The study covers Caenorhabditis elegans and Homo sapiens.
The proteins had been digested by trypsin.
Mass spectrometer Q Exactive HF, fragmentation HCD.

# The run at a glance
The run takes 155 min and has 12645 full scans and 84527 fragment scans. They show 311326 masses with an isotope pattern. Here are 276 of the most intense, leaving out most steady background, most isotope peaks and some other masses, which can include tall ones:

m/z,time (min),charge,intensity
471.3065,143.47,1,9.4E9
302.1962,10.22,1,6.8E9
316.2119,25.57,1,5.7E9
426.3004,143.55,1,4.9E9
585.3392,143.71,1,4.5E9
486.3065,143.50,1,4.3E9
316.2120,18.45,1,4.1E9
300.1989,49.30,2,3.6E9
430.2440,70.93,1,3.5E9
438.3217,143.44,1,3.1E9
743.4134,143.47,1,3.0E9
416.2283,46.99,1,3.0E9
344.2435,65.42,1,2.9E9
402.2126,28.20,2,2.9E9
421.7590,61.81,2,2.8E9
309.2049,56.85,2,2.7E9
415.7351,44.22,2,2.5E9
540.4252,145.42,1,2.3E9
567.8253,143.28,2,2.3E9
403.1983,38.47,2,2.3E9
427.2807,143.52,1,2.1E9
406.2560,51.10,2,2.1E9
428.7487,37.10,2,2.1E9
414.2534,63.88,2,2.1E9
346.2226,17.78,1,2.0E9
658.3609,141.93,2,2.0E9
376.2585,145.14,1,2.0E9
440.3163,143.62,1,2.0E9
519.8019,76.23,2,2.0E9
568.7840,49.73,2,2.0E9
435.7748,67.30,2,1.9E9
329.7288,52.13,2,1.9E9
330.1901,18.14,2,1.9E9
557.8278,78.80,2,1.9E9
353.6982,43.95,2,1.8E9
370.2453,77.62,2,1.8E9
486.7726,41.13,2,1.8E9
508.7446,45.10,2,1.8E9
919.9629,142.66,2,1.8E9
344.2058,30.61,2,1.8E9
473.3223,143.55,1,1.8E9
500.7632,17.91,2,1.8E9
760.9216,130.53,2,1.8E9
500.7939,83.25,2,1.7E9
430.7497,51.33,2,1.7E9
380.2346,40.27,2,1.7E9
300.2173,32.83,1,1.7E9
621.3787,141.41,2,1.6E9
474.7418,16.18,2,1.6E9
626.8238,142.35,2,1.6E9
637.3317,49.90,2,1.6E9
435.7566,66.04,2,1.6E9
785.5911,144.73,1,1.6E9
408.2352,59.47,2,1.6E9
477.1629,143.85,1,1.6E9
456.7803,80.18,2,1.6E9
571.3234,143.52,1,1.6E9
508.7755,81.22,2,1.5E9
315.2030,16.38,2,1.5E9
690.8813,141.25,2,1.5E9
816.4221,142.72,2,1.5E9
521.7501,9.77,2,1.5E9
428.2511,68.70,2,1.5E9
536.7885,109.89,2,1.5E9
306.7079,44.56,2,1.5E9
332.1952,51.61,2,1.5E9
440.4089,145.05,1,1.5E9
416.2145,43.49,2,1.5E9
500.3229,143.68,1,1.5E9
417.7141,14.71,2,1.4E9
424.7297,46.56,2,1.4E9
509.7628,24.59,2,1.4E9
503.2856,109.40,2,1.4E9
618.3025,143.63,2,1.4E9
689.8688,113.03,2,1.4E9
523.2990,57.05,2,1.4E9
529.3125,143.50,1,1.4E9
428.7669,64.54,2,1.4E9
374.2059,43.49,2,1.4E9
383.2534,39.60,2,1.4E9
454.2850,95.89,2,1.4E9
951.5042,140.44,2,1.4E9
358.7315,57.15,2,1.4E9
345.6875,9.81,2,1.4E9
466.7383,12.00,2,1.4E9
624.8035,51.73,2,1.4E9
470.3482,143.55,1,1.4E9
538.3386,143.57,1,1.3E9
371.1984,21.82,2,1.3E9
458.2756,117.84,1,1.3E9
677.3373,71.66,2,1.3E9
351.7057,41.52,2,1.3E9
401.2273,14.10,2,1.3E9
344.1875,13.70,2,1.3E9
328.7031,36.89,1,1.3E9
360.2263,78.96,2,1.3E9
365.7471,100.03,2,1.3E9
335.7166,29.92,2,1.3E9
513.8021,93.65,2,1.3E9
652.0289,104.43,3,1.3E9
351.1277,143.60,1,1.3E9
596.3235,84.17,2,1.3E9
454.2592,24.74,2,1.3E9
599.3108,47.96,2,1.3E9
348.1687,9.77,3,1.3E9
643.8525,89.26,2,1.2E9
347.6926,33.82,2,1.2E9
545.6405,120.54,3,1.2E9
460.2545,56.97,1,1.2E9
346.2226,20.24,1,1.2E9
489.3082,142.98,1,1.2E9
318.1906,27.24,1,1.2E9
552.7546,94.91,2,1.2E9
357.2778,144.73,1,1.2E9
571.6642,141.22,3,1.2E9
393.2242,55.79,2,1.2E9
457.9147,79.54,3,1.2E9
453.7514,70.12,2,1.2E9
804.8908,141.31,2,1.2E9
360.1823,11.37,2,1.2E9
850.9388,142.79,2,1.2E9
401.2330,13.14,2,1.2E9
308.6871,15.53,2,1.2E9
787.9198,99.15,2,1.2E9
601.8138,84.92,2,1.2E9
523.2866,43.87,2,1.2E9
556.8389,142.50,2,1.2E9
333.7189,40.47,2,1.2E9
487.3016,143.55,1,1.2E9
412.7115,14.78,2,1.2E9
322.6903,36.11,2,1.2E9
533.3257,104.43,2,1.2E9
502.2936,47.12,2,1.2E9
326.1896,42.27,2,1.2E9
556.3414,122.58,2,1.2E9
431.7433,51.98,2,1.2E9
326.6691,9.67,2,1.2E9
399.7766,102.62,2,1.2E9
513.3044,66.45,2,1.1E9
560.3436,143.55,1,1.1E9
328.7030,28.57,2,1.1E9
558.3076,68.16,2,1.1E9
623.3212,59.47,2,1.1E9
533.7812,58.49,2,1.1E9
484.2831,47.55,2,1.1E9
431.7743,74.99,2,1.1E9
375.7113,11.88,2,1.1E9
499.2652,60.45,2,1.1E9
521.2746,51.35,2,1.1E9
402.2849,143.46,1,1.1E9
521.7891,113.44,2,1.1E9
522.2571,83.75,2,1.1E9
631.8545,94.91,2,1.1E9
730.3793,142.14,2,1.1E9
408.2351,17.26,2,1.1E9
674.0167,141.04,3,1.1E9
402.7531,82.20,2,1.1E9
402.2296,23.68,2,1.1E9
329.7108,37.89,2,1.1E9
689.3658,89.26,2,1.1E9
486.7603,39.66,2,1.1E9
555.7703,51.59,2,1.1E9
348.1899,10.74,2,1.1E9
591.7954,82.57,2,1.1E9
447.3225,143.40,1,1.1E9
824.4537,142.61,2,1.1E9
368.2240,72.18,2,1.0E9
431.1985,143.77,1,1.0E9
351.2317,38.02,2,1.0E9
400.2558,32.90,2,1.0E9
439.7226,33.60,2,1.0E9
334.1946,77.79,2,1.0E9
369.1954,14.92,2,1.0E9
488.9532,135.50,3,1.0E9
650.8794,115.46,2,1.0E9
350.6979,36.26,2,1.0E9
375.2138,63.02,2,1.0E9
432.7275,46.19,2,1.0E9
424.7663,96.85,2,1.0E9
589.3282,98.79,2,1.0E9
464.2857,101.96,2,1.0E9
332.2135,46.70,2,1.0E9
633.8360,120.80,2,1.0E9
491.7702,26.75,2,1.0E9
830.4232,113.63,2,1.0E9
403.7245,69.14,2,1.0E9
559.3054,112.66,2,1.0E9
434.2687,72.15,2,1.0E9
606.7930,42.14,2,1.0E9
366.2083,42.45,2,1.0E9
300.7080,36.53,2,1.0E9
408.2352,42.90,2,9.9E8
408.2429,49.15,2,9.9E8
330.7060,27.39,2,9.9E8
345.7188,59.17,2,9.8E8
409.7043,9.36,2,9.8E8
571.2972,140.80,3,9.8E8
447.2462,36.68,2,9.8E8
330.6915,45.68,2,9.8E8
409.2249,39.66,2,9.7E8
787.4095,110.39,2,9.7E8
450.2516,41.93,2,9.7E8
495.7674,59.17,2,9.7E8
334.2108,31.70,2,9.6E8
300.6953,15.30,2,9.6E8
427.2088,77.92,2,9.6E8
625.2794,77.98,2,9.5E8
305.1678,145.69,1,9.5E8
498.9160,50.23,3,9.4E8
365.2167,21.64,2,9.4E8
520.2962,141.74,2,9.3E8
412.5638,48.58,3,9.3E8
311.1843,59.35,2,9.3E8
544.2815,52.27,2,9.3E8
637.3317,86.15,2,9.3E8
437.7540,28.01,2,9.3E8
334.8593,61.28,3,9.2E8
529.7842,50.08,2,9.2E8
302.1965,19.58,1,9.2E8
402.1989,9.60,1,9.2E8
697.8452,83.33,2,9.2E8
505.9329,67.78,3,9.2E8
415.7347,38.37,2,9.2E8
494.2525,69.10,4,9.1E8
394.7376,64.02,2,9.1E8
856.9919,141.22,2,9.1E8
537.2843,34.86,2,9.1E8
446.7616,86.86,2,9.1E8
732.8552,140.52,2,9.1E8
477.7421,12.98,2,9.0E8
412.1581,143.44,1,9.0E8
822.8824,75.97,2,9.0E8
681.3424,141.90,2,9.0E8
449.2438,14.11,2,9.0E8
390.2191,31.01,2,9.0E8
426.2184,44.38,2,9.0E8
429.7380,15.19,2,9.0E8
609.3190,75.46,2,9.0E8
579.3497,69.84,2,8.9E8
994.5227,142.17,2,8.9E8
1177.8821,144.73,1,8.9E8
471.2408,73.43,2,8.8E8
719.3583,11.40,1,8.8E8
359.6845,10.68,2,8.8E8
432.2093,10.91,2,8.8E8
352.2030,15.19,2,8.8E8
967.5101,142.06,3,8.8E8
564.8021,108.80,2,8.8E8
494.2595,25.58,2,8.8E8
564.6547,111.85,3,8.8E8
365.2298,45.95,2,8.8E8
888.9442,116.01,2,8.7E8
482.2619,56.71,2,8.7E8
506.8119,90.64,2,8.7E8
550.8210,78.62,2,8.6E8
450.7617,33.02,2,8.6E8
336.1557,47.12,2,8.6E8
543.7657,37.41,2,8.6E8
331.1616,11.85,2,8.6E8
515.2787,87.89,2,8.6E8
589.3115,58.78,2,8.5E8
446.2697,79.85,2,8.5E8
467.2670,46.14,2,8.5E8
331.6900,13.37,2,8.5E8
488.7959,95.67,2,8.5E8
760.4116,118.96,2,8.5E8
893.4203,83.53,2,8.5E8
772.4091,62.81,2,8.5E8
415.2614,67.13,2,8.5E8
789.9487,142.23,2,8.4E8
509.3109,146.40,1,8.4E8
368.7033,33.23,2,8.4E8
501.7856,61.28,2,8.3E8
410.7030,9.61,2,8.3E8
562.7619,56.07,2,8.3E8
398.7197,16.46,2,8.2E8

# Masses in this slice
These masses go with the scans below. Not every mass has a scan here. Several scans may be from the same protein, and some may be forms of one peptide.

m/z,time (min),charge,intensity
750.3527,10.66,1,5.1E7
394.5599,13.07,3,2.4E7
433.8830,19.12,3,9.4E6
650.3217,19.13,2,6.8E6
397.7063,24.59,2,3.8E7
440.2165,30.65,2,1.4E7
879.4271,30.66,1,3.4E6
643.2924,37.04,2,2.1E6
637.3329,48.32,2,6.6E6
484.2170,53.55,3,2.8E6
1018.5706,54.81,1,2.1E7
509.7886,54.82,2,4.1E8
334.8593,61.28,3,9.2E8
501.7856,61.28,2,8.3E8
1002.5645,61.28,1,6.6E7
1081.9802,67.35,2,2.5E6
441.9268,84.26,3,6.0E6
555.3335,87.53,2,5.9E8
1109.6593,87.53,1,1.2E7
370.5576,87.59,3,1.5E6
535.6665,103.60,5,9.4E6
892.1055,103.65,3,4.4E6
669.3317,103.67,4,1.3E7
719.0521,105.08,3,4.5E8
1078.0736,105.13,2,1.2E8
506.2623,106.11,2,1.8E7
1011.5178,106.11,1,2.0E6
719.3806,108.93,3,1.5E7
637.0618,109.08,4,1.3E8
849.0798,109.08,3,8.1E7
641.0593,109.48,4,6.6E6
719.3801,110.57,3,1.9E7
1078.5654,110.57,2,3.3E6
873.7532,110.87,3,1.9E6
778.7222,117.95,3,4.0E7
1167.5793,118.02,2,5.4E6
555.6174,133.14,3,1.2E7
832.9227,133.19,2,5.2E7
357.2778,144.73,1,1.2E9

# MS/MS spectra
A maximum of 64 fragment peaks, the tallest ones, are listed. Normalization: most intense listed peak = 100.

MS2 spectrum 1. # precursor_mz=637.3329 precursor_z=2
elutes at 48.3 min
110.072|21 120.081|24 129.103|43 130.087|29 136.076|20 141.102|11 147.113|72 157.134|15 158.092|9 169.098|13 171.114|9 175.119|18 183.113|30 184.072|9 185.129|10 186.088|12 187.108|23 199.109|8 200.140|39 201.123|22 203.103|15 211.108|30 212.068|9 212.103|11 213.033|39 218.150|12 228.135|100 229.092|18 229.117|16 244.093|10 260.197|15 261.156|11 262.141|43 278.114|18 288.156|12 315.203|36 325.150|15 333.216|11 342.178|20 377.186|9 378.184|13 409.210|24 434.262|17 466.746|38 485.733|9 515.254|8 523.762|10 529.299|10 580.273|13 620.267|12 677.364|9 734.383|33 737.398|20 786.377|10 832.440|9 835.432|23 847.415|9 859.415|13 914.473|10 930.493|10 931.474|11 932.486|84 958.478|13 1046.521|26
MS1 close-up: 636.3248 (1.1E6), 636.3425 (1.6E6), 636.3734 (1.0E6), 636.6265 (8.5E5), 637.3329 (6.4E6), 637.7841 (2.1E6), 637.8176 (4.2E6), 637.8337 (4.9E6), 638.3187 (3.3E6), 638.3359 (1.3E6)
Ranking:
1) LNNPTGGWTK[+58.0055]K | 0.75
From: Large ribosomal subunit protein uL30 (rpl-7, O01802), if the peptide is right
Interpreted peaks:
129.103	y1-H2O
130.087	y1-NH3
147.113	y1
171.114	int(PT-CO)
199.109	int(PT)
200.140	a2
211.108	b2-NH3
212.103	int(NP)
228.135	b2
229.092	int(NN)
288.156	int(TK[+58.0055])
315.203	y2-H2O
325.150	b3-NH3
333.216	y2
342.178	b3
409.210	y7-H2O^2
434.262	y3
466.746	y8^2
515.254	y9-NH3^2
523.762	y9^2
580.273	b6-NH3
677.364	y5
734.383	y6
835.432	y7
914.473	y8-H2O
932.486	y8
1046.521	y9

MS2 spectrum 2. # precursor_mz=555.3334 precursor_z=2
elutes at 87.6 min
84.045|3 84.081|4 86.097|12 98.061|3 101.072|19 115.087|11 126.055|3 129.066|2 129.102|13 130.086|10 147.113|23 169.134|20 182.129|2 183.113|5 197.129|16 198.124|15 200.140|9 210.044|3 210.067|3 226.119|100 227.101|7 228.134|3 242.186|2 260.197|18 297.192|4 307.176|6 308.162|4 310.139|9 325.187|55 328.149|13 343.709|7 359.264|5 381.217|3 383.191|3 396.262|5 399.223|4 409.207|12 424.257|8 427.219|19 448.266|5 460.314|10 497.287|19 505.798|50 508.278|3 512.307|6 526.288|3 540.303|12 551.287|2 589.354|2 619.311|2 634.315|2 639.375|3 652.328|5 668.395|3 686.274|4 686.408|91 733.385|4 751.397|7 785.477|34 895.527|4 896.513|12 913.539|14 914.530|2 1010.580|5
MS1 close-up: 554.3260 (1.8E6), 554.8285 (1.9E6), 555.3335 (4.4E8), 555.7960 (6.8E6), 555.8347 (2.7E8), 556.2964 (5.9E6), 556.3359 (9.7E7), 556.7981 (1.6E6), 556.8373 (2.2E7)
Ranking:
1) VPQVPETVLK | 0.99
From: Large ribosomal subunit protein uL30 (rpl-7, O01802)
Interpreted peaks:
84.045	imm(E-H2O)
84.081	imm(K-NH3)
86.097	imm(L/I)
101.072	imm(Q)
129.102	y1-H2O
130.086	y1-NH3
147.113	y1
169.134	a2
197.129	b2
198.124	int(PQ-CO)
200.140	int(QV-CO)
226.119	int(PQ)
227.101	int(PE)
228.134	int(QV)
242.186	y2-H2O
260.197	y2
297.192	a3
307.176	b3-H2O
308.162	b3-NH3
310.139	int(PET-H2O)
325.187	b3
328.149	int(PET)
343.709	y6^2
359.264	y3
396.262	a4
424.257	b4
427.219	int(VPET)
448.266	y8-H2O^2
460.314	y4
497.287	y9-NH3^2
505.798	y9^2
540.303	int(PETVL)
551.287	int(PQVPE)
589.354	y5
652.328	int(PQVPET)
668.395	y6-H2O
686.408	y6
733.385	b7-H2O
751.397	b7
785.477	y7
895.527	y8-H2O
896.513	y8-NH3
913.539	y8
1010.580	y9

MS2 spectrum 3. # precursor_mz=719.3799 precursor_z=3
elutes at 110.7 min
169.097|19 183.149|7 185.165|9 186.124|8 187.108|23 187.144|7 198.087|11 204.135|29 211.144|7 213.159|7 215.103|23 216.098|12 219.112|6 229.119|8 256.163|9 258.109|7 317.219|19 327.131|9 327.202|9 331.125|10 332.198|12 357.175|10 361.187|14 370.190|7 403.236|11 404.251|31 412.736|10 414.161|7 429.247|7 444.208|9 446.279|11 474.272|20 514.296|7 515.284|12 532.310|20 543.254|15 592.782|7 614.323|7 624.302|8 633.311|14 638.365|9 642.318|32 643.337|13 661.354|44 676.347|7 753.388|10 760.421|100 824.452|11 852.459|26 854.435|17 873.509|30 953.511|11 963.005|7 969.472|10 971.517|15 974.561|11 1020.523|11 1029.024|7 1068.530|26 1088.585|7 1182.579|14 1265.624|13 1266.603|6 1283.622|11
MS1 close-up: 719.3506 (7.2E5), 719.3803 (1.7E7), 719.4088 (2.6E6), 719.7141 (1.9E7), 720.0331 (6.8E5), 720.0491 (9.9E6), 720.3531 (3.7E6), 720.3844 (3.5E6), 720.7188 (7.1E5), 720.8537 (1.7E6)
Ranking:
1) VDGN[+0.9840]RVPITDNTIVEQSLGK | 0.90
From: Large ribosomal subunit protein uL30 (rpl-7, O01802)
Interpreted peaks:
183.149	int(PI-CO)
185.165	int(IV-CO)
186.124	y2-H2O
187.108	a2
198.087	int(NT-H2O)
204.135	y2
211.144	int(PI)
213.159	int(IV)
215.103	b2
216.098	int(NT)
229.119	int(VE)
258.109	int(EQ)
317.219	y3
331.125	int(TDN)
357.175	int(VEQ)
361.187	b7-H2O^2
370.190	b7^2
404.251	y4
444.208	int(ITDN)
514.296	y5-H2O
515.284	y5-NH3
532.310	y5
543.254	b5
614.323	a6
624.302	b6-H2O
633.311	b12-H2O^2
642.318	b6
643.337	y6-H2O
661.354	y6
760.421	y7
852.459	b8
873.509	y8
953.511	b9
963.005	y18-NH3^2
971.517	y18^2
974.561	y9
1020.523	y19-NH3^2
1029.024	y19^2
1068.530	b10
1088.585	y10
1182.579	b11
1265.624	b12-H2O
1266.603	b12-NH3
1283.622	b12

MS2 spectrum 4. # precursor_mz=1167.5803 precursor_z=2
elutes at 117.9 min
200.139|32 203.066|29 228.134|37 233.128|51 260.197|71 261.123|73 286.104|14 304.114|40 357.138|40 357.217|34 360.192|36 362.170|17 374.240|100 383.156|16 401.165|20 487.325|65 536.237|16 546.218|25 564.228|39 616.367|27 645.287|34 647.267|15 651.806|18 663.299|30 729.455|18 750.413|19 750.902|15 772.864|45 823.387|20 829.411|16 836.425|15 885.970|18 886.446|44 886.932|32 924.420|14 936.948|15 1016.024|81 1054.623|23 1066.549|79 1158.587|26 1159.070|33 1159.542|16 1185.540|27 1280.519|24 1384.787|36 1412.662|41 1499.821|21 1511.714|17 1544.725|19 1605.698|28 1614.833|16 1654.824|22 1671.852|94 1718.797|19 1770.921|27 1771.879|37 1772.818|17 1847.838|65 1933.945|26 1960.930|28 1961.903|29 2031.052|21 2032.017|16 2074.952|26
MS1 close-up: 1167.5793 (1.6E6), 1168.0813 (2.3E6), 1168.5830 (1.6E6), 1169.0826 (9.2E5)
Ranking:
1) SDTPYVGDDSSRPVEIEINIK | 0.99
From: Non-specific lipid-transfer protein-like 1 (nlt-1, Q23655)
Interpreted peaks:
200.139	int(IN-CO)
203.066	b2
228.134	int(IN)
233.128	int(PY-CO)
260.197	y2
261.123	int(PY)
286.104	b3-H2O
304.114	b3
357.217	y3-NH3
360.192	int(PYV)
362.170	int(TPY)
374.240	y3
383.156	b4-H2O
401.165	b4
487.325	y4
536.237	a5
546.218	b5-H2O
564.228	b5
616.367	y5
645.287	b6-H2O
647.267	int(PYVGDD)
663.299	b6
729.455	y6
750.413	y13^2
836.425	y15^2
885.970	y16^2
924.420	b17^2
1016.024	y18^2
1054.623	y9
1066.549	y19^2
1158.587	prec-H2O^2
1159.070	prec-NH3^2
1280.519	b12
1384.787	y12
1499.821	y13
1605.698	b15
1614.833	y14
1654.824	y15-NH3
1671.852	y15
1718.797	b16
1770.921	y16
1847.838	b17
1960.930	b18
2031.052	y18
2074.952	b19

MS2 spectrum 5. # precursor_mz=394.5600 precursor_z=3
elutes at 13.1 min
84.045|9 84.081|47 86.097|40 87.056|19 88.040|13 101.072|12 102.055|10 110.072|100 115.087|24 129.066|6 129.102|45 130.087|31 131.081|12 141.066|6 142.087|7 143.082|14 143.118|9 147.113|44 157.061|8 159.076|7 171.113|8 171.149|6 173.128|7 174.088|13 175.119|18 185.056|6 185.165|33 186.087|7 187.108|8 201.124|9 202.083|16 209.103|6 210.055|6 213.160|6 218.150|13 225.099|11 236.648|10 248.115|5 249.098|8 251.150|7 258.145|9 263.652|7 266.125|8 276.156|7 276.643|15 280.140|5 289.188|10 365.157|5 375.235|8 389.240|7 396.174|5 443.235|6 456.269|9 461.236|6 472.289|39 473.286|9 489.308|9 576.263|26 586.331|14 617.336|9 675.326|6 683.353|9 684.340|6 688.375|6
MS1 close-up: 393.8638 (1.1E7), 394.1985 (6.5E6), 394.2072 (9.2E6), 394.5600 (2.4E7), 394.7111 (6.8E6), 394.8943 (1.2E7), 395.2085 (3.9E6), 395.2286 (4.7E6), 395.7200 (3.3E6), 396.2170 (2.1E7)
Ranking:
1) AAQHK[+58.0055]VTVAAK | 0.70
From: Large ribosomal subunit protein uL30 (rpl-7, O01802), if the peptide is right
Interpreted peaks:
84.045	imm(Q-NH3)
84.081	imm(K-NH3)
101.072	imm(Q)
110.072	imm(H)
115.087	a2
129.102	y1-H2O
130.087	y1-NH3
143.082	b2
147.113	y1
201.124	y2-NH3
218.150	y2
289.188	y3
456.269	y8^2
489.308	y5

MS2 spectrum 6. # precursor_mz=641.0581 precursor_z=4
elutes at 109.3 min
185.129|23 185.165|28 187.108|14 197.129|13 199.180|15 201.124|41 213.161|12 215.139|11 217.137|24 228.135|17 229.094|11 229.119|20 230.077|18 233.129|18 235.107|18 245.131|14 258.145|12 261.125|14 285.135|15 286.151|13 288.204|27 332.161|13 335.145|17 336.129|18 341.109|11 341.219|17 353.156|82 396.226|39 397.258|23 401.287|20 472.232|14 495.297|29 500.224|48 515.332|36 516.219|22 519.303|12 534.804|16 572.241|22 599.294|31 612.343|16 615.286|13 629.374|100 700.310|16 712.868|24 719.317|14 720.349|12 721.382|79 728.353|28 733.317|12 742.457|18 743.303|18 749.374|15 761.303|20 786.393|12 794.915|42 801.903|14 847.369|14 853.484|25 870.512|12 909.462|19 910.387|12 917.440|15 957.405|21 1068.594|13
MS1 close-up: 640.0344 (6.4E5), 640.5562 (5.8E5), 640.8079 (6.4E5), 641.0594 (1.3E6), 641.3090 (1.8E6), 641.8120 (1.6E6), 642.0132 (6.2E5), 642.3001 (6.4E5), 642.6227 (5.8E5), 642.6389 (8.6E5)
Ranking: none found

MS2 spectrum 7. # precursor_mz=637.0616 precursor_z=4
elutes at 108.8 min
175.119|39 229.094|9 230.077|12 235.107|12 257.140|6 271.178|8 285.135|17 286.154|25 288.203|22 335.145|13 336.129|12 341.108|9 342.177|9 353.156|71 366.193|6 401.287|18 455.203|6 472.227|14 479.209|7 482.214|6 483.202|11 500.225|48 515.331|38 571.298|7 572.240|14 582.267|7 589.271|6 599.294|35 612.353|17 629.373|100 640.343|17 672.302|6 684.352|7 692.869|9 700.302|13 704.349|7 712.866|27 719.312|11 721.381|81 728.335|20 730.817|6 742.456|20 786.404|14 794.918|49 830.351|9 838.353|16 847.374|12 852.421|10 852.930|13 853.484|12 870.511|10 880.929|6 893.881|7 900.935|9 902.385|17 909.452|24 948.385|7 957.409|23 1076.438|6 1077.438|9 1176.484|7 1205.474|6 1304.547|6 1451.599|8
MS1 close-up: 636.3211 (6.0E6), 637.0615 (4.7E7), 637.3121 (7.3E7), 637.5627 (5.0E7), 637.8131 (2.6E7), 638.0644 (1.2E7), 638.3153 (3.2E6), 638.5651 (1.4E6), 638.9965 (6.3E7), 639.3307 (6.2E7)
Ranking:
1) TNHFVEGGDFGNREDQINNLLR | 0.99
From: Large ribosomal subunit protein uL30 (rpl-7, O01802)
Interpreted peaks:
175.119	y1
229.094	int(NN)
230.077	int(GGD)
257.140	int(HF-CO)
271.178	y2-NH3
285.135	int(HF)
288.203	y2
335.145	b3-H2O
336.129	b3-NH3
342.177	int(INN)
353.156	b3
401.287	y3
472.227	a4
479.209	b9^2
482.214	b4-H2O
483.202	b4-NH3
500.225	b4
515.331	y4
571.298	a5
572.240	b11-H2O^2
582.267	b5-NH3
599.294	b5
612.353	y5-NH3
629.373	y5
684.352	y11-NH3^2
692.869	y11^2
712.866	y12-NH3^2
721.381	y12^2
728.335	b6
742.456	y6
786.404	y13-NH3^2
794.918	y13^2
838.353	b15^2
852.421	y14^2
852.930	y14^2 M+1
853.484	y7-NH3
870.511	y7
880.929	y15^2
893.881	b16-NH3^2
900.935	y16-NH3^2
902.385	b16^2
909.452	y16^2
957.409	b9

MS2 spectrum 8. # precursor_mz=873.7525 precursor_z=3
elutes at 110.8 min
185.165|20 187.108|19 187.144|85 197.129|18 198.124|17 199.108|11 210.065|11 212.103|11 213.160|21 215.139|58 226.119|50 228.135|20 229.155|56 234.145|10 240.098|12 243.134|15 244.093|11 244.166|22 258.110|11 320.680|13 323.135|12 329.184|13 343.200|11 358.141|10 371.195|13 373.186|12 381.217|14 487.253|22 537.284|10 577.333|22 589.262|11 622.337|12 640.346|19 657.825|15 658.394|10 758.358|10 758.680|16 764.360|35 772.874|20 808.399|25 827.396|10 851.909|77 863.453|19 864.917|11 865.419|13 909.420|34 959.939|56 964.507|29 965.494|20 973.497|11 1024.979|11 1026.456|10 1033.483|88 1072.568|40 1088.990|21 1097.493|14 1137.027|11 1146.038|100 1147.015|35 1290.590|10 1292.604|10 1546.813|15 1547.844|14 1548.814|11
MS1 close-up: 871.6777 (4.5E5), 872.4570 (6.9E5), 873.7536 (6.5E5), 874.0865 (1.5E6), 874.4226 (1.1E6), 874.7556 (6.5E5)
Ranking: no peptide assigned

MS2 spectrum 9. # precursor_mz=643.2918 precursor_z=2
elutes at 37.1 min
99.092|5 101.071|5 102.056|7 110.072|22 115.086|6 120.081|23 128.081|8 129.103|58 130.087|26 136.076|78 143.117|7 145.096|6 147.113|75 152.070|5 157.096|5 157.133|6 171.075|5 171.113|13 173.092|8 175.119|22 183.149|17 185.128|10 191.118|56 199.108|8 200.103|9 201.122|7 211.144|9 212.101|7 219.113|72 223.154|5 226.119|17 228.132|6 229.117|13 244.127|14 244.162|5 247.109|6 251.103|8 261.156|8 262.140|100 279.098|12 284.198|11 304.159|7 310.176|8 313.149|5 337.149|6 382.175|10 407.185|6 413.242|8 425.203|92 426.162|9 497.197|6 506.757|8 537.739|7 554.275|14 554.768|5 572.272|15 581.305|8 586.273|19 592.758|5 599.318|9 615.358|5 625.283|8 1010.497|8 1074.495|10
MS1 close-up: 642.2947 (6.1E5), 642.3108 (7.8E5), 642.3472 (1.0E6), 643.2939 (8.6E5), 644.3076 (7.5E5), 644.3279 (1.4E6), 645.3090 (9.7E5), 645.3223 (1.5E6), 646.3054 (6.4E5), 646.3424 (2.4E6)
Ranking:
1) TPNSM[+15.9949]DSLNYK | 0.98
From: Endo/exonuclease/phosphatase domain-containing protein (CELE_T08B6.4, O44527)
Interpreted peaks:
129.103	y1-H2O
130.087	y1-NH3
136.076	imm(Y)
147.113	y1
171.113	a2
199.108	b2
304.159	y5-NH3^2
310.176	y2
313.149	b3
382.175	b4-H2O

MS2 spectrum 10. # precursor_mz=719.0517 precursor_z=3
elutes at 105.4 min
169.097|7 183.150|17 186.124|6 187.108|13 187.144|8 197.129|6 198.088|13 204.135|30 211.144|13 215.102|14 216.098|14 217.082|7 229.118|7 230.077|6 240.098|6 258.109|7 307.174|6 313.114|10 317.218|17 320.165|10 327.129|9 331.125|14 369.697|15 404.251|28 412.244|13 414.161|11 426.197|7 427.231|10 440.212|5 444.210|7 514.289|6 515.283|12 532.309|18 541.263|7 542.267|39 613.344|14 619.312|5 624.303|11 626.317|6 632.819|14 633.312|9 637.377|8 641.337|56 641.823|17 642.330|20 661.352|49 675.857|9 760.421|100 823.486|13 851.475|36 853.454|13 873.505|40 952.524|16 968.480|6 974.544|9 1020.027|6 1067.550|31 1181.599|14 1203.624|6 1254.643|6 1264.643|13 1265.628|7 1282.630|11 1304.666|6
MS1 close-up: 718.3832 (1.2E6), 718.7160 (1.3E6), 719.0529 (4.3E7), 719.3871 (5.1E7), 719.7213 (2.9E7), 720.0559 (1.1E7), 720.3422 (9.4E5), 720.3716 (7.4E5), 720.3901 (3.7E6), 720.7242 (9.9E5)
Relative to scan 3, this peptide measures about 0.98 Da lighter. Shared peaks include that scan's y2, y3, y4, y5, y6, y7, y8 and y9. Moved by the same mass, divided by the ion's charge: that scan's b5 to 542.267, b6 to 641.337, b7^2 to 369.697, b8 to 851.475, b9 to 952.524.
Ranking:
1) VDGNRVPITDNTIVEQSLGK | 0.99
From: Large ribosomal subunit protein uL30 (rpl-7, O01802)
Interpreted peaks:
183.150	int(PI-CO)
186.124	y2-H2O
187.108	a2
197.129	int(VP)
198.088	int(NT-H2O)
204.135	y2
211.144	int(PI)
215.102	b2
216.098	int(NT)
217.082	int(TD)
229.118	int(VE)
230.077	int(DN)
240.098	int(EQ-H2O)
258.109	int(EQ)
313.114	int(TDN-H2O)
317.218	y3
331.125	int(TDN)
369.697	b7^2
404.251	y4
444.210	int(ITDN)
515.283	y5-NH3
532.309	y5
541.263	int(PITDN)
542.267	b5
613.344	a6
632.819	b12-H2O^2
633.312	b12-NH3^2
641.337	b6
641.823	b12^2
642.330	b12^2 M+1
661.352	y6
760.421	y7
851.475	b8
873.505	y8
952.524	b9
974.544	y9
1020.027	y19-NH3^2
1067.550	b10
1181.599	b11
1203.624	y11
1254.643	a12
1282.630	b12
1304.666	y12

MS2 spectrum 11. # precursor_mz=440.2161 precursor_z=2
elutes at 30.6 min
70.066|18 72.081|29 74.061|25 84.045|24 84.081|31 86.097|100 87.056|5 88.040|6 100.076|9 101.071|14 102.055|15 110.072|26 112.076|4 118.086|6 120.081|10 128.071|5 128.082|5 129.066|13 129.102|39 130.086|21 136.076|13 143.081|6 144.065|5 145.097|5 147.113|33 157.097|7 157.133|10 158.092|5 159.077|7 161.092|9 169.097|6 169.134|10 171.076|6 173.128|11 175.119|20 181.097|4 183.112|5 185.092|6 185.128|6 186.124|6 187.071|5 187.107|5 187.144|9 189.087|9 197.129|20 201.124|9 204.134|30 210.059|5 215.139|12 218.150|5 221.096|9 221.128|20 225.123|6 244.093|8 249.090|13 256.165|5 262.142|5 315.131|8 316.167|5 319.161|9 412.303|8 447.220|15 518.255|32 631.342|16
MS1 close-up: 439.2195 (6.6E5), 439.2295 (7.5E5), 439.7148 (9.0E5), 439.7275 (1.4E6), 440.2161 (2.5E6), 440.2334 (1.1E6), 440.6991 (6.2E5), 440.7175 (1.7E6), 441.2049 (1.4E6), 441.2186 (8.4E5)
Ranking:
1) M[+15.9949]TIAGADGK | 0.99
From: Non-specific lipid-transfer protein-like 1 (nlt-1, Q23655)
Interpreted peaks:
74.061	imm(T)
84.081	imm(K-NH3)
86.097	imm(L/I)
88.040	imm(D)
129.102	y1-H2O
130.086	y1-NH3
147.113	y1
185.092	b2-CH4SO
186.124	y2-H2O
187.107	y2-NH3
204.134	y2
221.096	a2
244.093	int(GAD)
249.090	b2
315.131	int(AGAD)
319.161	y3
447.220	y5
518.255	y6
631.342	y7

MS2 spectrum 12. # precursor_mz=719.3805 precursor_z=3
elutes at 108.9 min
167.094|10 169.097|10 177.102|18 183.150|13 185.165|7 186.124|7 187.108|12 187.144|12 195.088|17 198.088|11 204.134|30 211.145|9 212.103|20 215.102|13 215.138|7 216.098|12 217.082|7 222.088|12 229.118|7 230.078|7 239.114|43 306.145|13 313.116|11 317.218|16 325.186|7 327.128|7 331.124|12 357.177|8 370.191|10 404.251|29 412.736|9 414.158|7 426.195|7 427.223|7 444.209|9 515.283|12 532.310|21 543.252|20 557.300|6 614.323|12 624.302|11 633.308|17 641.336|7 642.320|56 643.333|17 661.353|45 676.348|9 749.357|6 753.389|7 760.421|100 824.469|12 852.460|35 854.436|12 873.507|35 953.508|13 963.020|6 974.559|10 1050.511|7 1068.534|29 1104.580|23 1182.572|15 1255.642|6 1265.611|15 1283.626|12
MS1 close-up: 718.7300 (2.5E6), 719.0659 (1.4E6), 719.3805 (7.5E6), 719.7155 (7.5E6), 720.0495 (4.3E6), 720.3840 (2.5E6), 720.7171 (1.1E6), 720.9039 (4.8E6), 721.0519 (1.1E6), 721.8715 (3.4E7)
The same precursor as scan 3, but 2 min earlier. Recurring here: that scan's y2, y3, y4, y5, y6, y7, y8 and y9.
Ranking:
1) VDGN[+0.9840]RVPITDNTIVEQSLGK | 0.95
From: Large ribosomal subunit protein uL30 (rpl-7, O01802)
Interpreted peaks:
183.150	int(PI-CO)
186.124	y2-H2O
187.108	a2
187.144	int(IT-CO)
198.088	int(NT-H2O)
204.134	y2
211.145	int(PI)
215.102	b2
215.138	int(IT)
216.098	int(NT)
217.082	int(TD)
229.118	int(VE)
230.078	int(DN)
313.116	int(TDN-H2O)
317.218	y3
331.124	int(TDN)
357.177	int(VEQ)
370.191	b7^2
404.251	y4
444.209	int(ITDN)
515.283	y5-NH3
532.310	y5
543.252	b5
614.323	a6
633.308	b12-H2O^2
642.320	b6
661.353	y6
760.421	y7
824.469	a8
852.460	b8
873.507	y8
953.508	b9
974.559	y9
1068.534	b10
1182.572	b11
1265.611	b12-H2O
1283.626	b12

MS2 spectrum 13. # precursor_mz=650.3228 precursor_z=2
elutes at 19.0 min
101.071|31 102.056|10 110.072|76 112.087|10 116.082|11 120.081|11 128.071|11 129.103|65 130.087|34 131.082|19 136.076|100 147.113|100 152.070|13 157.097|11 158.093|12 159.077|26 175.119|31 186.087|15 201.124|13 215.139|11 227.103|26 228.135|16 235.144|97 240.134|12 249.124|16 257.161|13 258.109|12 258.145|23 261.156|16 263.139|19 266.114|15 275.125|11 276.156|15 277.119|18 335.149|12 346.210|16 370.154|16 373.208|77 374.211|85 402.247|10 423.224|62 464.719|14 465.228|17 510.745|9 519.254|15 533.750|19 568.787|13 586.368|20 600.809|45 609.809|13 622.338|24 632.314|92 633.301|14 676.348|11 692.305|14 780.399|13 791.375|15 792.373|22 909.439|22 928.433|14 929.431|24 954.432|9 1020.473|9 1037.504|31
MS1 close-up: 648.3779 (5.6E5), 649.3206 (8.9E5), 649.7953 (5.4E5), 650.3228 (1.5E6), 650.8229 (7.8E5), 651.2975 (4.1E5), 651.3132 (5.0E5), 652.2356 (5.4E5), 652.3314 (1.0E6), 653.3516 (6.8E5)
Ranking:
1) YVQEYRN[+0.9840]AQK | 0.95
From: Large ribosomal subunit protein uL30 (rpl-7, O01802)
Interpreted peaks:
101.071	imm(Q)
102.056	imm(E)
112.087	imm(R-NH3)
129.103	y1-H2O
130.087	y1-NH3
136.076	imm(Y)
147.113	y1
235.144	a2
257.161	y2-H2O
258.145	y2-NH3
263.139	b2
346.210	y3
510.745	y8-NH3^2
519.254	y8^2
568.787	y9^2
780.399	y6
909.439	y7
954.432	b7
1020.473	y8-NH3
1037.504	y8

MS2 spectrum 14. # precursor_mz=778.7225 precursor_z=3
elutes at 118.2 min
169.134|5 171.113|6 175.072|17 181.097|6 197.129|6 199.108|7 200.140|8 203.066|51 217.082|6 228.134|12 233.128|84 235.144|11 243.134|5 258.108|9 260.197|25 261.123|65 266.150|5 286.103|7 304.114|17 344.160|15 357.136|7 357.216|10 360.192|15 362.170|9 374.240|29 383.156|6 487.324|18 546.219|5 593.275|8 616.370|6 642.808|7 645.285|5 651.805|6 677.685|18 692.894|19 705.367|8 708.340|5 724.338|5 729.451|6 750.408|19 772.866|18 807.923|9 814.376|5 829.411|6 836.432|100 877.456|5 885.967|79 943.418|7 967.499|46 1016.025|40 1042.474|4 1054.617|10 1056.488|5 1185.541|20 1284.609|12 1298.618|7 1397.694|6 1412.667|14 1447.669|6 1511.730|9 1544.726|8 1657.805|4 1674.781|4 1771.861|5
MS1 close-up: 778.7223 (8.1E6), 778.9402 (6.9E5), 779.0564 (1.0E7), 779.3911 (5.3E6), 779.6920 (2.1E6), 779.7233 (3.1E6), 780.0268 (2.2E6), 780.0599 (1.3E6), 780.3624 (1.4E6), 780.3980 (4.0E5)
Same neutral mass as scan 4, at another charge and at about the same time. Recurring here: scan 4's y4, y5, y6, y9, y13^2, y15^2, y16^2 and y18^2.
Ranking:
1) SDTPYVGDDSSRPVEIEINIK | 0.99
From: Non-specific lipid-transfer protein-like 1 (nlt-1, Q23655)
Interpreted peaks:
169.134	int(PV-CO)
171.113	int(TP-CO)
175.072	a2
181.097	int(TP-H2O)
197.129	int(PV)
199.108	int(TP)
200.140	int(IN-CO)
203.066	b2
217.082	int(DT)
228.134	int(IN)
233.128	int(PY-CO)
243.134	int(EI)
260.197	y2
261.123	int(PY)
286.103	b3-H2O
304.114	b3
344.160	int(TPY-H2O)
357.216	y3-NH3
360.192	int(PYV)
362.170	int(TPY)
374.240	y3
383.156	b4-H2O
487.324	y4
546.219	b5-H2O
616.370	y5
645.285	b6-H2O
677.685	y18^3
692.894	y12^2
729.451	y6
750.408	y13^2
807.923	y14^2
836.432	y15^2
877.456	y16-NH3^2
885.967	y16^2
967.499	y17^2
1016.025	y18^2
1054.617	y9

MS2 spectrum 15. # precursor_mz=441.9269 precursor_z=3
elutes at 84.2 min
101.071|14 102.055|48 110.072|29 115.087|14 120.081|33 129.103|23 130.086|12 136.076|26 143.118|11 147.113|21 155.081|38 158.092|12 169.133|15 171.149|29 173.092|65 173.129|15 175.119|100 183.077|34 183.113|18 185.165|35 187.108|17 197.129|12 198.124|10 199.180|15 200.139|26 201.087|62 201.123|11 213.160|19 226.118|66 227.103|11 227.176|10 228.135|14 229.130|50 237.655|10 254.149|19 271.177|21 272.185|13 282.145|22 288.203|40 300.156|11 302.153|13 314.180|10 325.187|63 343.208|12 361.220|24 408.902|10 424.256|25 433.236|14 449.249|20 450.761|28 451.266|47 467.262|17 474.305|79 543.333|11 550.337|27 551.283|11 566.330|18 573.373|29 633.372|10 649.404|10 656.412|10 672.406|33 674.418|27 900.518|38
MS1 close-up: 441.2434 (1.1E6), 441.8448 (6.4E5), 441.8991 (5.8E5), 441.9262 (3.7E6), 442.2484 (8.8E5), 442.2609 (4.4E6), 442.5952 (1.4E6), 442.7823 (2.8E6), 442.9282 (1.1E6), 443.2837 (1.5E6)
Against scan 2, this peptide measures about 214.11 Da heavier. Shared peaks include that scan's b2, b3 and b4. Shifted by that mass: scan 2's y1 to 361.220 (y2 here), y2 to 474.305 (y3 here), y3 to 573.373 (y4 here), y4 to 674.418 (y5 here), y6 to 900.518 (y7 here).
Ranking:
1) VPQVPETVLK[+58.0055]R | 0.75
From: Large ribosomal subunit protein uL30 (rpl-7, O01802), if the peptide is right
Interpreted peaks:
101.071	imm(Q)
102.055	imm(E)
158.092	y1-NH3
169.133	a2
175.119	y1
197.129	b2
237.655	y3^2
325.187	b3
343.208	y2-H2O
361.220	y2
408.902	y10^3
424.256	b4
450.761	y7^2
474.305	y3
551.283	int(PQVPE)
566.330	b10-H2O^2
573.373	y4
656.412	y5-H2O
674.418	y5
900.518	y7

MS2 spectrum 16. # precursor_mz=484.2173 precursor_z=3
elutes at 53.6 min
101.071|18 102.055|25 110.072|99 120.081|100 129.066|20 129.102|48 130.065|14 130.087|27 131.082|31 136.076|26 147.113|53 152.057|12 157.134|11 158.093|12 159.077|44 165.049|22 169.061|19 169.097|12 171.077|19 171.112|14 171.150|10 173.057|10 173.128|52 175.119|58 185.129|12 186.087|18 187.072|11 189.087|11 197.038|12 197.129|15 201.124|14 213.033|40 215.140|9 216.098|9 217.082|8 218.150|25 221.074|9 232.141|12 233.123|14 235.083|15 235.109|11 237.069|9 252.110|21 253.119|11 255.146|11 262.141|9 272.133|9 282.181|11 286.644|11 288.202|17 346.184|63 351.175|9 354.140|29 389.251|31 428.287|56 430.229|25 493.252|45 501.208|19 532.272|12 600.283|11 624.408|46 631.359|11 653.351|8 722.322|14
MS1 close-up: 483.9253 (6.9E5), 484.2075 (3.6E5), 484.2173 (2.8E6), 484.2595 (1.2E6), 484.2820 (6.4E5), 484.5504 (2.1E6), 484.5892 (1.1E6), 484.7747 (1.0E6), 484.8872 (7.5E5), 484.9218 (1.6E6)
Ranking:
1) TN[+0.9840]HFVEGGDFGNR | 0.95
From: Large ribosomal subunit protein uL30 (rpl-7, O01802)
Interpreted peaks:
102.055	imm(E)
110.072	imm(H)
120.081	imm(F)
158.093	y1-NH3
169.061	b3-NH3^2
175.119	y1
189.087	a2
217.082	b2
272.133	y2-NH3
346.184	y3
354.140	b3
493.252	y4
501.208	b4
600.283	b5
722.322	y7

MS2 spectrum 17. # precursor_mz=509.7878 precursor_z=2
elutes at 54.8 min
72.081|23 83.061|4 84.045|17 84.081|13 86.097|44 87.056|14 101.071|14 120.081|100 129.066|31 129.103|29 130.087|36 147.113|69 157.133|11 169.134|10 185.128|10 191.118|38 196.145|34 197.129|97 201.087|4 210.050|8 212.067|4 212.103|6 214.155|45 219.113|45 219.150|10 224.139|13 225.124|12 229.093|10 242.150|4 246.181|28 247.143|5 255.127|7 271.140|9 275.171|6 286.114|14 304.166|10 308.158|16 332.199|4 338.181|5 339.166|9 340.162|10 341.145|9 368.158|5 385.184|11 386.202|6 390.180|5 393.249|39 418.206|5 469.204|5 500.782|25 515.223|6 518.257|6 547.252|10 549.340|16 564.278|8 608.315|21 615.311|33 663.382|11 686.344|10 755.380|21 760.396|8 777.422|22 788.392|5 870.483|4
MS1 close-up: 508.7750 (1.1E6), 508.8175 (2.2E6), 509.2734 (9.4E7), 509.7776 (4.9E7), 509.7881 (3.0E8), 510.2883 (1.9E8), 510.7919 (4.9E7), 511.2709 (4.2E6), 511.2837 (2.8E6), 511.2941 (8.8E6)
Ranking:
1) QINNGVFVK | 0.99
From: Large ribosomal subunit protein uL30 (rpl-7, O01802)
Interpreted peaks:
72.081	imm(V)
84.045	imm(Q-NH3)
84.081	imm(K-NH3)
86.097	imm(L/I)
87.056	imm(N)
101.071	a1
120.081	imm(F)
129.103	y1-H2O
130.087	y1-NH3
147.113	y1
214.155	a2
219.150	int(VF-CO)
224.139	b2-H2O
225.124	b2-NH3
229.093	int(NN)
242.150	b2
246.181	y2
247.143	int(VF)
271.140	int(NGV)
275.171	y5^2
286.114	int(NNG)
304.166	int(GVF)
338.181	b3-H2O
339.166	b3-NH3
385.184	int(NNGV)
393.249	y3
418.206	int(NGVF)
500.782	prec-H2O^2
549.340	y5
608.315	b6-H2O
663.382	y6
755.380	b7-H2O
760.396	y7-NH3
777.422	y7
Looks chimeric with: FALAPNEQK, 2+, precursor 509.27. Ions: b2 219.113, b3 332.199, y4 518.257, y5 615.311, y6 686.344

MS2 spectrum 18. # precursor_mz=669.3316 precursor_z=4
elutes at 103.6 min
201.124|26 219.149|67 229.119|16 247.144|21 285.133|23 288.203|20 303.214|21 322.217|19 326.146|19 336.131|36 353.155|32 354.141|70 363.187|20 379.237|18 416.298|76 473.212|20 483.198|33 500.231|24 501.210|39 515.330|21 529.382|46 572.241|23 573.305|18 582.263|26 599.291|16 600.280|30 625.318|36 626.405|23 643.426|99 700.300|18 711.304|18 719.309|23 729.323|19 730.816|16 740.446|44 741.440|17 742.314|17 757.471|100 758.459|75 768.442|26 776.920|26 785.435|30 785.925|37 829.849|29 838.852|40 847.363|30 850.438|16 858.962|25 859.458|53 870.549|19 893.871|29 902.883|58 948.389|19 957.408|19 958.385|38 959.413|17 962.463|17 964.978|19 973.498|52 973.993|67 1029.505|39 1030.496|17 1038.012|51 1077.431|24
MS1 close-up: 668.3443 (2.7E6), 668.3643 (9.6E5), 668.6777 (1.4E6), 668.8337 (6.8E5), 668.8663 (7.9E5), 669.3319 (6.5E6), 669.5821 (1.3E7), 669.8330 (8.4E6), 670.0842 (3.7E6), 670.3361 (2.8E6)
Against scan 16, the neutral mass is about 1223.67 Da heavier. The peaks in common include scan 16's b3, b4 and b5.
Ranking:
1) TN[+0.9840]HFVEGGDFGNREDQINNLLRK | 0.98
From: Large ribosomal subunit protein uL30 (rpl-7, O01802)
Interpreted peaks:
201.124	int(VE-CO)
219.149	int(FV-CO)
229.119	int(VE)
247.144	int(FV)
285.133	int(HF)
303.214	y2
322.217	y5^2
326.146	a3
336.131	b3-H2O
354.141	b3
379.237	y6^2
416.298	y3
473.212	a4
483.198	b4-H2O
501.210	b4
529.382	y4
582.263	b5-H2O
600.280	b5
626.405	y5-NH3
643.426	y5
711.304	b6-H2O
729.323	b6
740.446	y6-NH3
757.471	y6
776.920	y13-NH3^2
785.435	y13^2
829.849	b15-H2O^2
838.852	b15^2
850.438	y14-NH3^2
858.962	y14^2
870.549	y7
893.871	b16-H2O^2
902.883	b16^2
958.385	b9
959.413	b17^2
964.978	y17-NH3^2
973.498	y17^2
973.993	y17^2 M+1
1029.505	y18-NH3^2
1038.012	y18^2

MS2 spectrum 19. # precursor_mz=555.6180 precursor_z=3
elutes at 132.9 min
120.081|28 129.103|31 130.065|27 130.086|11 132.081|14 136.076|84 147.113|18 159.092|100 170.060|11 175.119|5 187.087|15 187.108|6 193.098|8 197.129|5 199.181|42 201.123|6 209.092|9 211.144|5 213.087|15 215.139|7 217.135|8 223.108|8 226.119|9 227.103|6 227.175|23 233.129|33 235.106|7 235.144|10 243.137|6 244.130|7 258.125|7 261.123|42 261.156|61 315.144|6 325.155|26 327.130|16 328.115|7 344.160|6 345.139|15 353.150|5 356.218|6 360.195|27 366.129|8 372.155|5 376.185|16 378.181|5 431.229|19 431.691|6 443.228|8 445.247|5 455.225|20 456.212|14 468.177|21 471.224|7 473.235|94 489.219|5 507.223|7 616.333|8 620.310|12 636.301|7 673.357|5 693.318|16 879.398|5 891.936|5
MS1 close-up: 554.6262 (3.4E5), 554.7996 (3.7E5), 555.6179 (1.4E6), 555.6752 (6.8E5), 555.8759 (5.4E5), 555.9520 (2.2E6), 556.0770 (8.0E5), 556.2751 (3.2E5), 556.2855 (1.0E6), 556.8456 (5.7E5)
Ranking:
1) IIEPYVAWGYPN[+0.9840]NK | 0.95
2) IIEPYVAWGYPNN[+0.9840]K | 0.05
From: Large ribosomal subunit protein uL30 (rpl-7, O01802)
Interpreted peaks (top candidate):
129.103	y1-H2O
130.086	y1-NH3
136.076	imm(Y)
147.113	y1
159.092	imm(W)
199.181	a2
209.092	int(EP-H2O)
213.087	int(PN[+0.9840])
227.103	int(EP)
227.175	b2
233.129	int(PY-CO)
244.130	y2-NH3
258.125	int(AW)
261.123	int(PY)
261.156	y2
315.144	int(AWG)
327.130	int(PN[+0.9840]N)
356.218	b3
376.185	y3
431.229	int(PYVA)
431.691	y7-NH3^2
455.225	y4-H2O
456.212	y4-NH3
473.235	y4
616.333	b5
636.301	y5
693.318	y6
879.398	y7

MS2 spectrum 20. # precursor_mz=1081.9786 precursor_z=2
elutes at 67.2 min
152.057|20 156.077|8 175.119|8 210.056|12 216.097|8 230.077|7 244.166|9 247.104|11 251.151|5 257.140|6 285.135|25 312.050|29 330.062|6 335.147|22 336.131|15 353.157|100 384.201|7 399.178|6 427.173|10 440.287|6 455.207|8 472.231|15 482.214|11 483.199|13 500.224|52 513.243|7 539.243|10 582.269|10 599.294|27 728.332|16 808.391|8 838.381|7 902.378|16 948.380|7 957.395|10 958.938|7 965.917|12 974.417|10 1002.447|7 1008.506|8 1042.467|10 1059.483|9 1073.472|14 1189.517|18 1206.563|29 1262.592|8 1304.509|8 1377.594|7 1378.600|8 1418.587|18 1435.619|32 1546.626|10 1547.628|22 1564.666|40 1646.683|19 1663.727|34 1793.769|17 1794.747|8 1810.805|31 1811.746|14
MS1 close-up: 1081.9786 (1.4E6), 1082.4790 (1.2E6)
Compared with scan 7, the neutral mass is about 382.27 Da lighter. Shared peaks include scan 7's b3, b4, b5, b6, b9 and b16^2. Shifted by that mass: scan 7's y5 to 247.104 (y2 here).
Ranking:
1) TNHFVEGGDFGNREDQINN | 0.98
From: Large ribosomal subunit protein uL30 (rpl-7, O01802)
Interpreted peaks:
216.097	b2
230.077	y2-NH3
247.104	y2
257.140	int(HF-CO)
285.135	int(HF)
335.147	b3-H2O
336.131	b3-NH3
353.157	b3
384.201	int(HFV)
399.178	int(NHF)
472.231	a4
482.214	b4-H2O
483.199	b4-NH3
500.224	b4
513.243	int(HFVE)
582.269	b5-NH3
599.294	b5
728.332	b6
902.378	b16^2
957.395	b9
958.938	b17^2
965.917	y17-NH3^2
974.417	y17^2
1002.447	y8
1042.467	y9-NH3
1059.483	y9
1073.472	prec-NH3^2
1189.517	y10-NH3
1206.563	y10
1378.600	y12
1418.587	y13-NH3
1435.619	y13
1546.626	y14-H2O
1547.628	y14-NH3
1564.666	y14
1646.683	y15-NH3
1663.727	y15
1793.769	y16-NH3
1810.805	y16

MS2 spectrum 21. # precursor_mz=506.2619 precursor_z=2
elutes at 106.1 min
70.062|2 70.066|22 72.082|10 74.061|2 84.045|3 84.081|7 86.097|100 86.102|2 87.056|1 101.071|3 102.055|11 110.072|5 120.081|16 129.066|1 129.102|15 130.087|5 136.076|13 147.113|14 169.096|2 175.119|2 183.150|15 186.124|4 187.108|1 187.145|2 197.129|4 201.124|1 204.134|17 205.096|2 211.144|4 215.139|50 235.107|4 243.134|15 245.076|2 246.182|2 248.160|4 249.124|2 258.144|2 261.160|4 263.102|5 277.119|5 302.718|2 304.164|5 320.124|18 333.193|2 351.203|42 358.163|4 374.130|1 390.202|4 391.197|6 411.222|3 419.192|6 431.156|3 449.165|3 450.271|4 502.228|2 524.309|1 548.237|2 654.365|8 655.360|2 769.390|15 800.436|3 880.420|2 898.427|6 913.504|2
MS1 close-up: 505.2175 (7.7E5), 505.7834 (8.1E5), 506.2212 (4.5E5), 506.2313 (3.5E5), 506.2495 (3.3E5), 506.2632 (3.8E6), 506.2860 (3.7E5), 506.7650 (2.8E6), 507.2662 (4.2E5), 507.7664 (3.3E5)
Ranking:
1) LEDFGVFGK | 0.98
From: Endo/exonuclease/phosphatase domain-containing protein (CELE_T08B6.4, O44527)
Interpreted peaks:
72.082	imm(V)
84.045	imm(E-H2O)
84.081	imm(K-NH3)
86.097	imm(L/I)
102.055	imm(E)
120.081	imm(F)
129.102	y1-H2O
130.087	y1-NH3
147.113	y1
186.124	y2-H2O
187.108	y2-NH3
204.134	y2
205.096	int(FG)
215.139	a2
235.107	int(DF-CO)
243.134	b2
245.076	int(ED)
263.102	int(DF)
304.164	int(FGV)
320.124	int(DFG)
333.193	y3-H2O
351.203	y3
358.163	b3
419.192	int(DFGV)
449.165	int(EDFG)
450.271	y4
654.365	y6
769.390	y7
880.420	y8-H2O
898.427	y8

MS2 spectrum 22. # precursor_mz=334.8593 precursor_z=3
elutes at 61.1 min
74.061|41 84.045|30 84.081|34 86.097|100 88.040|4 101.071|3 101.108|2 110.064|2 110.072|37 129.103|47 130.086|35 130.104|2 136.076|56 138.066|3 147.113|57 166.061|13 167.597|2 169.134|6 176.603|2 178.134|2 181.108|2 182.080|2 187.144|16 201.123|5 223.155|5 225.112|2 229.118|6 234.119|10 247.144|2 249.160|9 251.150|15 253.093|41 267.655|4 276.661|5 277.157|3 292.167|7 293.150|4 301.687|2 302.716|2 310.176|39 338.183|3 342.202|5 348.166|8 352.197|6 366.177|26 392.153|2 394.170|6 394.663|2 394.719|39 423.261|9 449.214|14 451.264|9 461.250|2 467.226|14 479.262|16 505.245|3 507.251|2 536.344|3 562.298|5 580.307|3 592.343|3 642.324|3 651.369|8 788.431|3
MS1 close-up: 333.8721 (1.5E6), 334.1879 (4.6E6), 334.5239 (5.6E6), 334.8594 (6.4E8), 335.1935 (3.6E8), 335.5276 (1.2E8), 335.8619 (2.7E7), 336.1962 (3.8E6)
Ranking:
1) TIHDLLYK | 0.99
From: Large ribosomal subunit protein uL30 (rpl-7, O01802)
Interpreted peaks:
74.061	y1^2
84.081	imm(K-NH3)
86.097	imm(L/I)
88.040	imm(D)
101.108	imm(K)
110.072	imm(H)
129.103	y1-H2O
130.086	y1-NH3
130.104	y1-H2O M+1
136.076	imm(Y)
147.113	y1
167.597	b3-H2O^2
176.603	b3^2
187.144	a2
201.123	int(DL-CO)
223.155	int(IH-CO)
225.112	b4-H2O^2
229.118	int(DL)
234.119	b4^2
249.160	int(LY-CO)
251.150	int(IH)
253.093	int(HD)
277.157	int(LY)
292.167	y2-H2O
293.150	y2-NH3
310.176	y2
342.202	int(DLL)
352.197	b3
366.177	int(IHD)
394.719	y6^2
423.261	y3
449.214	b4-H2O
451.264	y7^2
467.226	b4
479.262	int(IHDL)
536.344	y4
562.298	b5-H2O
580.307	b5
651.369	y5
788.431	y6

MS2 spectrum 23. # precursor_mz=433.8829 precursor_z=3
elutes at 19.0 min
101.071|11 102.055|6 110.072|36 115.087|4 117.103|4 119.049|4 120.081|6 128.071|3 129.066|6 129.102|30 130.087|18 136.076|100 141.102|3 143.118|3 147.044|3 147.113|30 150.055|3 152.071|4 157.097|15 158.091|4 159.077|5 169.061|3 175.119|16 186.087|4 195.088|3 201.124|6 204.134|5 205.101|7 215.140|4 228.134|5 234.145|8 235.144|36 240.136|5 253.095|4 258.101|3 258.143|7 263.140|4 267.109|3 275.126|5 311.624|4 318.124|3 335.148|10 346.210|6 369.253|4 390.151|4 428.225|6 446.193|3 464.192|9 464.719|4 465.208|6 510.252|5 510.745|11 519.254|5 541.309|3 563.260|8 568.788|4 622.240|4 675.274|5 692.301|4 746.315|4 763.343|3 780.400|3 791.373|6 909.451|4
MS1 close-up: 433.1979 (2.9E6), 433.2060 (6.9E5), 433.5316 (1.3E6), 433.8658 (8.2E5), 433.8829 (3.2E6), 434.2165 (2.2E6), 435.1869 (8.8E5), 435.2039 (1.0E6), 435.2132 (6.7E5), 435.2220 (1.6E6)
Same neutral mass as scan 13, at another charge and at about the same time. Recurring here: that scan's b2, y1, y3, y6, y7, y8^2 and y9^2.
Ranking:
1) YVQEYRN[+0.9840]AQK | 0.90
2) YVQEYRNAQ[+0.9840]K | 0.05
From: Large ribosomal subunit protein uL30 (rpl-7, O01802)
Interpreted peaks (top candidate):
101.071	imm(Q)
102.055	imm(E)
129.102	y1-H2O
130.087	y1-NH3
136.076	imm(Y)
147.113	y1
228.134	int(VQ)
235.144	a2
258.143	y2-NH3
263.140	b2
346.210	y3
510.252	y8-H2O^2
510.745	y8-NH3^2
519.254	y8^2
568.788	y9^2
780.400	y6
909.451	y7

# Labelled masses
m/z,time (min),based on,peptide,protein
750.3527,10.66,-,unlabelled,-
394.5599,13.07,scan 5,AAQHK[+58.0055]VTVAAK (uncertain),"rpl-7, if the peptide is right"
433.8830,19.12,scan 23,YVQEYRN[+0.9840]AQK (site uncertain),rpl-7
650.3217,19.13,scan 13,YVQEYRN[+0.9840]AQK,rpl-7
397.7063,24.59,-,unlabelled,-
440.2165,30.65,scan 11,M[+15.9949]TIAGADGK,nlt-1
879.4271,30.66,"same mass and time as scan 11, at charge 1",M[+15.9949]TIAGADGK,nlt-1
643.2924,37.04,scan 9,TPNSM[+15.9949]DSLNYK,Endo/exonuclease/phosphatase domain-containing protein (O44527)
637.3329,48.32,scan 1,LNNPTGGWTK[+58.0055]K (uncertain),"rpl-7, if the peptide is right"
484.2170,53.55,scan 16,TN[+0.9840]HFVEGGDFGNR,rpl-7
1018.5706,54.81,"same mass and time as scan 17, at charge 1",QINNGVFVK,rpl-7
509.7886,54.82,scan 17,QINNGVFVK,rpl-7
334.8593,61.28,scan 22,TIHDLLYK,rpl-7
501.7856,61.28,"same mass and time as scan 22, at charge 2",TIHDLLYK,rpl-7
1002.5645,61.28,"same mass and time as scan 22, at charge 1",TIHDLLYK,rpl-7
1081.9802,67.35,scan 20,TNHFVEGGDFGNREDQINN,rpl-7
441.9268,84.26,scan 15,VPQVPETVLK[+58.0055]R (uncertain),"rpl-7, if the peptide is right"
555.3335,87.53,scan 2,VPQVPETVLK,rpl-7
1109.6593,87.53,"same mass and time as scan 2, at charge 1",VPQVPETVLK,rpl-7
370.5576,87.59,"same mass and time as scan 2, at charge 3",VPQVPETVLK,rpl-7
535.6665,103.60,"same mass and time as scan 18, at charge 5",TN[+0.9840]HFVEGGDFGNREDQINNLLRK,rpl-7
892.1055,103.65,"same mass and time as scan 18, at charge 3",TN[+0.9840]HFVEGGDFGNREDQINNLLRK,rpl-7
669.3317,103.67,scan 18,TN[+0.9840]HFVEGGDFGNREDQINNLLRK,rpl-7
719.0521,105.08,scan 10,VDGNRVPITDNTIVEQSLGK,rpl-7
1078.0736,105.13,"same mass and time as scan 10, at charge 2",VDGNRVPITDNTIVEQSLGK,rpl-7
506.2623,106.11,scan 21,LEDFGVFGK,Endo/exonuclease/phosphatase domain-containing protein (O44527)
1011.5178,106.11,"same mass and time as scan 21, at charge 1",LEDFGVFGK,Endo/exonuclease/phosphatase domain-containing protein (O44527)
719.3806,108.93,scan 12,VDGN[+0.9840]RVPITDNTIVEQSLGK,rpl-7
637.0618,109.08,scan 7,TNHFVEGGDFGNREDQINNLLR,rpl-7
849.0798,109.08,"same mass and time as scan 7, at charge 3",TNHFVEGGDFGNREDQINNLLR,rpl-7
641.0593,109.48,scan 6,unlabelled,-
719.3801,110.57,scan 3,VDGN[+0.9840]RVPITDNTIVEQSLGK,rpl-7
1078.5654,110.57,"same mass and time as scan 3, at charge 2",VDGN[+0.9840]RVPITDNTIVEQSLGK,rpl-7
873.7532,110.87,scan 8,unlabelled,-
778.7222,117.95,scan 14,SDTPYVGDDSSRPVEIEINIK,nlt-1
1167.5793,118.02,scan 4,SDTPYVGDDSSRPVEIEINIK,nlt-1
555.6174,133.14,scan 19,IIEPYVAWGYPN[+0.9840]NK (site uncertain),rpl-7
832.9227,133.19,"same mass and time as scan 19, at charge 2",IIEPYVAWGYPN[+0.9840]NK (site uncertain),rpl-7
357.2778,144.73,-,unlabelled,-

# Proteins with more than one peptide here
- Scans 2, 3, 7, 10, 12, 13, 16, 17, 18, 19, 20, 22 and 23: 10 peptides of Large ribosomal subunit protein uL30 (rpl-7, O01802). These scans cover residues 7-16, 53-62, 112-120, 131-152, 158-177 and 220-242 of its 244 residues. Scans 1, 5 and 15 may belong here too.
- Scans 4, 11 and 14: 2 peptides of Non-specific lipid-transfer protein-like 1 (nlt-1, Q23655). These scans cover residues 32-40 and 50-70 of its 118 residues.
- Scans 9 and 21: 2 peptides of Endo/exonuclease/phosphatase domain-containing protein (CELE_T08B6.4, O44527). These scans cover residues 56-64 and 268-278 of its 631 residues.